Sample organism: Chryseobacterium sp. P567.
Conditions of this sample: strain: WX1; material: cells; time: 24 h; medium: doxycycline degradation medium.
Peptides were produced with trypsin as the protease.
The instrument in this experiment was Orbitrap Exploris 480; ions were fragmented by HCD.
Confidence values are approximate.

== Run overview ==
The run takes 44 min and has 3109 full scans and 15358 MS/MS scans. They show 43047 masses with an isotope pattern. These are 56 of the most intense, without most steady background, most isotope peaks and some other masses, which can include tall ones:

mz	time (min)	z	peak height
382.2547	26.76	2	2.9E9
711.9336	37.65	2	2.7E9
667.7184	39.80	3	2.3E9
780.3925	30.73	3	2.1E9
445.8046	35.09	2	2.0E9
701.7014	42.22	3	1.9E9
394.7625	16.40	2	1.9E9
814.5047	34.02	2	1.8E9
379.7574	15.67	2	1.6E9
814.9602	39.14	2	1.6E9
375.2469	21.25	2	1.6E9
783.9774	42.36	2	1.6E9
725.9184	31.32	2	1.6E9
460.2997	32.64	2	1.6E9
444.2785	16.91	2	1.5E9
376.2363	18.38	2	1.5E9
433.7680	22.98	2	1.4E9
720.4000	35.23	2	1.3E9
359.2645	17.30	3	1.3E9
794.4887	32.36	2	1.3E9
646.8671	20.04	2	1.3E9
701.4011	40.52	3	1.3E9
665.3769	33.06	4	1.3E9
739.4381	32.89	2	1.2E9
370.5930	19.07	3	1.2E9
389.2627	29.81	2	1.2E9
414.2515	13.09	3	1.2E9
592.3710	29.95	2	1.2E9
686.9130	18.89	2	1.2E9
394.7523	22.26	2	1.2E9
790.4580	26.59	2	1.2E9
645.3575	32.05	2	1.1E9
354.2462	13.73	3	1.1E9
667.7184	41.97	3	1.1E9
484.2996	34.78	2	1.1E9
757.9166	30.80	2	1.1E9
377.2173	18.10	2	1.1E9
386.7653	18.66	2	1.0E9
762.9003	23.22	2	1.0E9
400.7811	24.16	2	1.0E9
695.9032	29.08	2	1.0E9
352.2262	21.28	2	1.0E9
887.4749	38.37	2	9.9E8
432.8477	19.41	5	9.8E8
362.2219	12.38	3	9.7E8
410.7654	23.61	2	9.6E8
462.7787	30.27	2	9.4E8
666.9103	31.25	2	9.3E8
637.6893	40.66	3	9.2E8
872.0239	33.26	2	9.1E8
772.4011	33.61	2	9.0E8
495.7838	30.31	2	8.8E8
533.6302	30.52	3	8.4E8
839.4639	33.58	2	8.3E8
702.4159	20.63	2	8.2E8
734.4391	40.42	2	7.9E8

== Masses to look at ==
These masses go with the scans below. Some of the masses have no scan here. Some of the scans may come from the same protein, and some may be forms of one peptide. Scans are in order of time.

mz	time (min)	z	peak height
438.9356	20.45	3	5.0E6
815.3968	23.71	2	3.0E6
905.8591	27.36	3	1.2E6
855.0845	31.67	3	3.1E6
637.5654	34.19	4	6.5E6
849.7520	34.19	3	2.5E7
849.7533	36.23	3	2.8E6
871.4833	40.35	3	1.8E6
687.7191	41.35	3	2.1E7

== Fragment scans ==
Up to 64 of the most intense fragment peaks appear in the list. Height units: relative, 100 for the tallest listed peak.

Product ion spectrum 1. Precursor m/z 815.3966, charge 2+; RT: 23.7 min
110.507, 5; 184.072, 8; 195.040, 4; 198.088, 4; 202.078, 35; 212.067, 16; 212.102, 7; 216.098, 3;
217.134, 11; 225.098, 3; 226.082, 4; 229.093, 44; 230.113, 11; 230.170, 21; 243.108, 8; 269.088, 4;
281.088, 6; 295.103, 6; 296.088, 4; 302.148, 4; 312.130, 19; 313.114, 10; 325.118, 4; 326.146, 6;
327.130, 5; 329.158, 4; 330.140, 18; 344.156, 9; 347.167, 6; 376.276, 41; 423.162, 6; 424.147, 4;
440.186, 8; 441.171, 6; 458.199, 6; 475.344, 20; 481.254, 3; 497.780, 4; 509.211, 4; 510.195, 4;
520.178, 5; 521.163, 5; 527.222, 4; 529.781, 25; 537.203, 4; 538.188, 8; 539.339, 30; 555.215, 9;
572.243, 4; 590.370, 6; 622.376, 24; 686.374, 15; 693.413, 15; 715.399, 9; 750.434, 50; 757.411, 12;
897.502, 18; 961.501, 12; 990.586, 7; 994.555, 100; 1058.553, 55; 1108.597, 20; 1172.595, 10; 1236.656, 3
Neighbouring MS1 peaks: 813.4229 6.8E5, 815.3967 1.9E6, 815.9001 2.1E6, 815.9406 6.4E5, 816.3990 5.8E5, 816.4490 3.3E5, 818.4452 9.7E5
Top hit: NNTQNPFGAM[Oxidation]YK[TMT6plex] [99%]
From: a variant or close relative of SusC/RagA family TonB-linked outer membrane protein (EU348_04210, A0A411DJ50, Chryseobacterium indologenes)
Annotated peaks: 376.276 (y1), 539.339 (y2), 686.374 (y3), 757.411 (y4), 961.501 (y6), 481.254 (y6++), 1058.553 (y7), 529.781 (y7++), 1172.595 (y8), 229.093 (b2), 330.140 (b3), 458.199 (b4), 572.243 (b5), 622.376 (y3-CH4SO), 693.413 (y4-CH4SO), 750.434 (y5-CH4SO), 897.502 (y6-CH4SO), 994.555 (y7-CH4SO), 497.780 (y7-CH4SO++), 1108.597 (y8-CH4SO), 1236.656 (y9-CH4SO), 212.067 (b2-NH3), 312.130 (b3-H2O), 313.114 (b3-NH3), 440.186 (b4-H2O), 441.171 (b4-NH3), 555.215 (b5-NH3), 302.148 (a3), 198.088 (NT-H2O internal), 212.102 (NP internal), 216.098 (NT internal), 230.113 (TQ internal), 243.108 (QN internal), 326.146 (NTQ-H2O internal), 344.156 (NTQ internal), 230.170 (intact tag)

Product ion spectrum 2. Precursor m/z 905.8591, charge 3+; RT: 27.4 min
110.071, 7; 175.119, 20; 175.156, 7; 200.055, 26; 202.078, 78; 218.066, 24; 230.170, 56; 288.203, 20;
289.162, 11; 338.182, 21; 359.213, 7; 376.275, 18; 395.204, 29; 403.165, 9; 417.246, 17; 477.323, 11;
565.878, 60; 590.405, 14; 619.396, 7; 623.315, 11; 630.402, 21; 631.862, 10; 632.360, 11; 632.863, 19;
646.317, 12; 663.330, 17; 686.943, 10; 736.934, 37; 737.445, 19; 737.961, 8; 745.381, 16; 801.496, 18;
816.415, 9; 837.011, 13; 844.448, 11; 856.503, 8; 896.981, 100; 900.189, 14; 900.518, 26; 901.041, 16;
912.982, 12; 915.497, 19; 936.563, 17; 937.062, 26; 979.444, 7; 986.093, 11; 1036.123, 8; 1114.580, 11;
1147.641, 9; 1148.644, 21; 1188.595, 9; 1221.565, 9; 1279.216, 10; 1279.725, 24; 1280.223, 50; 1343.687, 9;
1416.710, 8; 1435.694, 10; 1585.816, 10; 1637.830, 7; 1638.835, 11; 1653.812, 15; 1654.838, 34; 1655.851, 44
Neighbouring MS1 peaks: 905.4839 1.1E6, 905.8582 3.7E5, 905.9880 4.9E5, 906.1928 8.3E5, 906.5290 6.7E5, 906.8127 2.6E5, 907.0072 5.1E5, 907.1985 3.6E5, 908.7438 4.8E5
Top hit: [TMT6plex]-K[TMT6plex]K[TMT6plex]ADEITQAQAVVGGDEIR [99%]
From: SusC/RagA family TonB-linked outer membrane protein (EU348_04210, A0A411DJ50, Chryseobacterium indologenes)
Annotated peaks: 175.119 (y1), 288.203 (y2), 417.246 (y3), 646.317 (y6), 745.381 (y7), 844.448 (y8), 915.497 (y9), 1114.580 (y11), 1343.687 (y13), 1585.816 (y15), 565.878 (b4++), 630.402 (b5++), 686.943 (b6++), 801.496 (b8++), 837.011 (b9++), 901.041 (b10++), 936.563 (b11++), 986.093 (b12++), 900.189 (parent-NH3+++), 230.170 (intact tag), 900.518 (parent-NH3+++ isotope), 937.062 (b11++ isotope)

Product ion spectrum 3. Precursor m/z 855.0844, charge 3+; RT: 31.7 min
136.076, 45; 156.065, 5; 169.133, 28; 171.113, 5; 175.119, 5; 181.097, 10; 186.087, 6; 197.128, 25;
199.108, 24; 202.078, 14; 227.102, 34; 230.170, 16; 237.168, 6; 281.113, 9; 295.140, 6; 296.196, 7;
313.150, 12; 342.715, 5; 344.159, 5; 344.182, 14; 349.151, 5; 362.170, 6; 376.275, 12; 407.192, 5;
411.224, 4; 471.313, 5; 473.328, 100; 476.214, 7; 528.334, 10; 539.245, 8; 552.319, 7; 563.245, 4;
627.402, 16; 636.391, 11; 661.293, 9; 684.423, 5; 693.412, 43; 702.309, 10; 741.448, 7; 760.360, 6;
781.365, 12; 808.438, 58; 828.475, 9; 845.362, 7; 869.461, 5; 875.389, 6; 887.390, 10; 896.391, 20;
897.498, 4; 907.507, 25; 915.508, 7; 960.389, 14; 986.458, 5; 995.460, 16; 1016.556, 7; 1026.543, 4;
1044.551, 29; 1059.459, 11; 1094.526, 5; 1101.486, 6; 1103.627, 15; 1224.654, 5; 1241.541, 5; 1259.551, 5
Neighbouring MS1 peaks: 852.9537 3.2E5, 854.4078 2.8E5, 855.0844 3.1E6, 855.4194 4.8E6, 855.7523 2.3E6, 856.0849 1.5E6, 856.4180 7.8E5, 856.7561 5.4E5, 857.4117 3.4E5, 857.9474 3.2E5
Top hit: [TMT6plex]-GIAGVGGSSEPTYVVN[Deamidated]GMYM[Oxidation]TAR [55%]; else [TMT6plex]-GIAGVGGSSEPTYVVN[Deamidated]GM[Oxidation]YMTAR [45%]
These differ only in where the modification sits.
From: SusC/RagA family TonB-linked outer membrane protein (EU348_04210, A0A411DJ50, Chryseobacterium indologenes)
Annotated peaks, taking the likeliest candidate: 175.119 (y1), 845.362 (y7), 960.389 (y8), 1059.459 (y9), 661.293 (y11++), 471.313 (b3), 528.334 (b4), 627.402 (b5), 684.423 (b6), 741.448 (b7), 828.475 (b8), 915.508 (b9), 1044.551 (b10), 781.365 (y7-CH4SO), 896.391 (y8-CH4SO), 995.460 (y9-CH4SO), 1094.526 (y10-CH4SO), 897.498 (b9-H2O), 1026.543 (b10-H2O), 1016.556 (a10), 344.159 (PTY-H2O internal), 362.170 (PTY internal), 136.076 (Y immonium), 230.170 (intact tag)

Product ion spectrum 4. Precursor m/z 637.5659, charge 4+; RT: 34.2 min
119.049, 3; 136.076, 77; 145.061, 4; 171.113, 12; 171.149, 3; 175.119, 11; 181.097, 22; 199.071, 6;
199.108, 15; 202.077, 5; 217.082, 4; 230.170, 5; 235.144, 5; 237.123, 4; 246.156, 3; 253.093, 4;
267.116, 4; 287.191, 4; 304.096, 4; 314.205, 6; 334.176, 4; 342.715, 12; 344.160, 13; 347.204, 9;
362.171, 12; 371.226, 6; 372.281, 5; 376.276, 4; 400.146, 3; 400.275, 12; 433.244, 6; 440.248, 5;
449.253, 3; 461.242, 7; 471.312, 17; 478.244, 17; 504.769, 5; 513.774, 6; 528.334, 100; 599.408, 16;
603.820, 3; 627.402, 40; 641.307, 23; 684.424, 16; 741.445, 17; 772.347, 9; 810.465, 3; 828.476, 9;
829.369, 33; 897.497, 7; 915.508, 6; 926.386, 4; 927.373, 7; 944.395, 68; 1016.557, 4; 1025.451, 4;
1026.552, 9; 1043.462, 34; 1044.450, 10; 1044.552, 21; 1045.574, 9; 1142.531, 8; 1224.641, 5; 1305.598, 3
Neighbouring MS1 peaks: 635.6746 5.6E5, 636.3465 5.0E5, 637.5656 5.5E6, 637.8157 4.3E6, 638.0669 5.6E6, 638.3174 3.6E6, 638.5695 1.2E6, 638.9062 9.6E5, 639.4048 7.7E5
Top hit: [TMT6plex]-GIAGVGGSSEPTYVVN[Deamidated]GMYMTAR [99%]
From: SusC/RagA family TonB-linked outer membrane protein (EU348_04210, A0A411DJ50, Chryseobacterium indologenes)
Annotated peaks: 175.119 (y1), 246.156 (y2), 347.204 (y3), 478.244 (y4), 641.307 (y5), 772.347 (y6), 829.369 (y7), 944.395 (y8), 1043.462 (y9), 1142.531 (y10), 1305.598 (y11), 287.191 (b1), 400.275 (b2), 471.312 (b3), 528.334 (b4), 627.402 (b5), 684.424 (b6), 741.445 (b7), 828.476 (b8), 915.508 (b9), 1044.552 (b10), 926.386 (y8-H2O), 927.373 (y8-NH3), 1025.451 (y9-H2O), 810.465 (b8-H2O), 897.497 (b9-H2O), 1224.641 (b12-H2O), 372.281 (a2), 599.408 (a5), 1016.557 (a10), 145.061 (GS internal), 171.113 (PT-CO internal), 181.097 (PT-H2O internal), 199.071 (SE-H2O internal), 199.108 (PT internal), 217.082 (SE internal), 304.096 (N[Deamidated]GM internal), 344.160 (PTY-H2O internal), 362.171 (PTY internal), 461.242 (PTYV internal), 136.076 (Y immonium), 230.170 (intact tag)

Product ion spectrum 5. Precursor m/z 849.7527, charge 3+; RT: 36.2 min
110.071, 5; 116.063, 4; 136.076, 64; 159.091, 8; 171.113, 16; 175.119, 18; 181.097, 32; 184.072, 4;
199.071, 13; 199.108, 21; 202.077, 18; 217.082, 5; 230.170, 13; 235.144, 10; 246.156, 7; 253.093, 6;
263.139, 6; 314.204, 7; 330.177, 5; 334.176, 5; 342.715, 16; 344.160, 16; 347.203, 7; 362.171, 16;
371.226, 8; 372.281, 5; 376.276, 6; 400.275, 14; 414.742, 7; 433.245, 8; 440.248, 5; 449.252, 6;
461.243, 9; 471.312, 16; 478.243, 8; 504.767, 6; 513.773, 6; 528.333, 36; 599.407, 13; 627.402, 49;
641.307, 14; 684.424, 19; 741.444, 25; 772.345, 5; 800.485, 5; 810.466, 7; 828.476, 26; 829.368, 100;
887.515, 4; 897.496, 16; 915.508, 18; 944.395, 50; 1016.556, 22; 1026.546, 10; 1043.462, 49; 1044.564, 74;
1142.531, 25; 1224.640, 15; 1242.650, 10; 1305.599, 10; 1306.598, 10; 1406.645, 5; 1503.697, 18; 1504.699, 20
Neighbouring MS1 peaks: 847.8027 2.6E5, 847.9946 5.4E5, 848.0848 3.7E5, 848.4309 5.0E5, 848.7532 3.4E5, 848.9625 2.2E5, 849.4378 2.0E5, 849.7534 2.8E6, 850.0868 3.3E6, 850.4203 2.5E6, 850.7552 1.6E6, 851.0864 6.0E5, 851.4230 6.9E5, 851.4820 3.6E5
Same neutral mass as scan 4, in a different charge state, but 2 min later. Recurring here: that scan's y4, y5, y6, y7, y8, y9, y10 and y11.
Top hit: [TMT6plex]-GIAGVGGSSEPTYVVN[Deamidated]GMYMTAR [99%]
From: SusC/RagA family TonB-linked outer membrane protein (EU348_04210, A0A411DJ50, Chryseobacterium indologenes)
Annotated peaks: 175.119 (y1), 246.156 (y2), 347.203 (y3), 478.243 (y4), 641.307 (y5), 772.345 (y6), 829.368 (y7), 944.395 (y8), 1043.462 (y9), 1142.531 (y10), 1305.599 (y11), 1406.645 (y12), 1503.697 (y13), 400.275 (b2), 471.312 (b3), 528.333 (b4), 627.402 (b5), 684.424 (b6), 741.444 (b7), 828.476 (b8), 915.508 (b9), 1242.650 (b12), 330.177 (y3-NH3), 810.466 (b8-H2O), 897.496 (b9-H2O), 1026.546 (b10-H2O), 1224.640 (b12-H2O), 372.281 (a2), 599.407 (a5), 800.485 (a8), 887.515 (a9), 171.113 (PT-CO internal), 181.097 (PT-H2O internal), 199.071 (SE-H2O internal), 199.108 (PT internal), 217.082 (SE internal), 235.144 (YV-CO internal), 263.139 (YV internal), 344.160 (PTY-H2O internal), 362.171 (PTY internal), 136.076 (Y immonium), 230.170 (intact tag), 1306.598 (y11 isotope), 1504.699 (y13 isotope)

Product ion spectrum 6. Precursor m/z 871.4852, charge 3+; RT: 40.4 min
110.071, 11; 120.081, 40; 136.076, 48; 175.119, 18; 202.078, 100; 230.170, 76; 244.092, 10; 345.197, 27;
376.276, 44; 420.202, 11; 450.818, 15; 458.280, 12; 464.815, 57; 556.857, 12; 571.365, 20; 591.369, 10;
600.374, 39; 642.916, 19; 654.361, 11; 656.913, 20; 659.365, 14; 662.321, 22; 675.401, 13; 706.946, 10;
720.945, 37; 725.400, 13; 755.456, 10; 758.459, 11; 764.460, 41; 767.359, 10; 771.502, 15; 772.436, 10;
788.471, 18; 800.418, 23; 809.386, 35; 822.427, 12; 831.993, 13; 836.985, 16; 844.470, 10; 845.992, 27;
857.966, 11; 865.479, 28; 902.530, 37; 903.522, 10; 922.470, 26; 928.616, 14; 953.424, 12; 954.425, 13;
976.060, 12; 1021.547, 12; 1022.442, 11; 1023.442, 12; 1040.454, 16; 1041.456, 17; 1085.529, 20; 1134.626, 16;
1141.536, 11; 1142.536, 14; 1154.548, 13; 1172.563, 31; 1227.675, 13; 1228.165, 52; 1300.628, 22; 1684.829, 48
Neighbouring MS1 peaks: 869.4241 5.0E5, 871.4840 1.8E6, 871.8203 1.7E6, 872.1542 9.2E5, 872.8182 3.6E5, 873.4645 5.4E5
Top hit: [TMT6plex]-DLLK[TMT6plex]PSSIQSYLFSAQGGSR [99%]
From: SusC/RagA family TonB-linked outer membrane protein (EU348_04210, A0A411DJ50, Chryseobacterium indologenes)
Annotated peaks: 175.119 (y1), 662.321 (y7), 809.386 (y8), 922.470 (y9), 1085.529 (y10), 1172.563 (y11), 1300.628 (y12), 1684.829 (y16), 1021.547 (y17++), 1134.626 (y19++), 345.197 (b1), 458.280 (b2), 571.365 (b3), 928.616 (b4), 464.815 (b4++), 556.857 (b6++), 600.374 (b7++), 656.913 (b8++), 720.945 (b9++), 764.460 (b10++), 845.992 (b11++), 902.530 (b12++), 976.060 (b13++), 1154.548 (y11-H2O), 591.369 (b7-H2O++), 755.456 (b10-H2O++), 836.985 (b11-H2O++), 865.479 (parent-H2O+++), 120.081 (F immonium), 136.076 (Y immonium), 230.170 (intact tag)

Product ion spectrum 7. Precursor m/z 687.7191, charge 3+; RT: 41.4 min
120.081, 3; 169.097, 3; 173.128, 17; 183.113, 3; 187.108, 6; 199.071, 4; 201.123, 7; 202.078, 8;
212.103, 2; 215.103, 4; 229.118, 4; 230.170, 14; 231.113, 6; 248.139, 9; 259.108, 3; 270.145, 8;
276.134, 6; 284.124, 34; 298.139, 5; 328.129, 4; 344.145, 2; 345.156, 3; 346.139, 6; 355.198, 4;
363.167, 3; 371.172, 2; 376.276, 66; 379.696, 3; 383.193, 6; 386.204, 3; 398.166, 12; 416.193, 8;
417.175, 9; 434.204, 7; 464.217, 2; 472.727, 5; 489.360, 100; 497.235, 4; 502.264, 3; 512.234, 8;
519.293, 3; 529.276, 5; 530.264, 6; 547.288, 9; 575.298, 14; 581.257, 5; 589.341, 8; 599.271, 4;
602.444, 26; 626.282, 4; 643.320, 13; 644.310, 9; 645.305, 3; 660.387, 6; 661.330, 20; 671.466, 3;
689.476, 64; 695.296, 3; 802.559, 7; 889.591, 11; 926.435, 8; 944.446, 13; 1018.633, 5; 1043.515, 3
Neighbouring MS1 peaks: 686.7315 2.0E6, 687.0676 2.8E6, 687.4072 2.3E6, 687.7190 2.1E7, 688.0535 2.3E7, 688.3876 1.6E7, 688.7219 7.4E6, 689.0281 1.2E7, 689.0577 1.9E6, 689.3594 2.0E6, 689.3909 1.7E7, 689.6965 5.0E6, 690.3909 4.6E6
Top hit: QFSAINPADVESISILK[TMT6plex] [99%]
From: SusC/RagA family TonB-linked outer membrane protein (EU348_04210, A0A411DJ50, Chryseobacterium indologenes)
Annotated peaks: 376.276 (y1), 489.360 (y2), 602.444 (y3), 689.476 (y4), 802.559 (y5), 889.591 (y6), 1018.633 (y7), 276.134 (b2), 363.167 (b3), 434.204 (b4), 547.288 (b5), 661.330 (b6), 944.446 (b9), 1043.515 (b10), 671.466 (y4-H2O), 259.108 (b2-NH3), 345.156 (b3-H2O), 346.139 (b3-NH3), 416.193 (b4-H2O), 417.175 (b4-NH3), 529.276 (b5-H2O), 530.264 (b5-NH3), 643.320 (b6-H2O), 644.310 (b6-NH3), 926.435 (b9-H2O), 248.139 (a2), 519.293 (a5), 169.097 (PA internal), 173.128 (SI-CO internal), 183.113 (SI-H2O internal), 187.108 (DV-CO internal), 201.123 (SI internal), 212.103 (NP internal), 215.103 (DV internal), 229.118 (VE internal), 284.124 (PAD internal), 344.145 (DVE internal), 383.193 (PADV internal), 386.204 (SAIN internal), 398.166 (NPAD internal), 512.234 (PADVE internal), 599.271 (PADVES internal), 120.081 (F immonium), 230.170 (intact tag)

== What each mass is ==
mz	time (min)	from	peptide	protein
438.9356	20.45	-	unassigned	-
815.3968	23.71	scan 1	NNTQNPFGAM[Oxidation]YK[TMT6plex]	a variant or close relative of SusC/RagA family TonB-linked outer membrane protein (A0A411DJ50)
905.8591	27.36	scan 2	[TMT6plex]-K[TMT6plex]K[TMT6plex]ADEITQAQAVVGGDEIR	SusC/RagA family TonB-linked outer membrane protein (A0A411DJ50)
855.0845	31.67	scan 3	[TMT6plex]-GIAGVGGSSEPTYVVN[Deamidated]GMYM[Oxidation]TAR (site uncertain)	SusC/RagA family TonB-linked outer membrane protein (A0A411DJ50)
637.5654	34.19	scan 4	[TMT6plex]-GIAGVGGSSEPTYVVN[Deamidated]GMYMTAR	SusC/RagA family TonB-linked outer membrane protein (A0A411DJ50)
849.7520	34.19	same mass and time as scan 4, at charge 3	[TMT6plex]-GIAGVGGSSEPTYVVN[Deamidated]GMYMTAR	SusC/RagA family TonB-linked outer membrane protein (A0A411DJ50)
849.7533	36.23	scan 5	[TMT6plex]-GIAGVGGSSEPTYVVN[Deamidated]GMYMTAR	SusC/RagA family TonB-linked outer membrane protein (A0A411DJ50)
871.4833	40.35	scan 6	[TMT6plex]-DLLK[TMT6plex]PSSIQSYLFSAQGGSR	SusC/RagA family TonB-linked outer membrane protein (A0A411DJ50)
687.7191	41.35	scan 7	QFSAINPADVESISILK[TMT6plex]	SusC/RagA family TonB-linked outer membrane protein (A0A411DJ50)

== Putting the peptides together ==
- Scans 1, 2, 3, 4, 5, 6 and 7: 5 peptides of SusC/RagA family TonB-linked outer membrane protein (EU348_04210, A0A411DJ50, Chryseobacterium indologenes) or of its close relatives.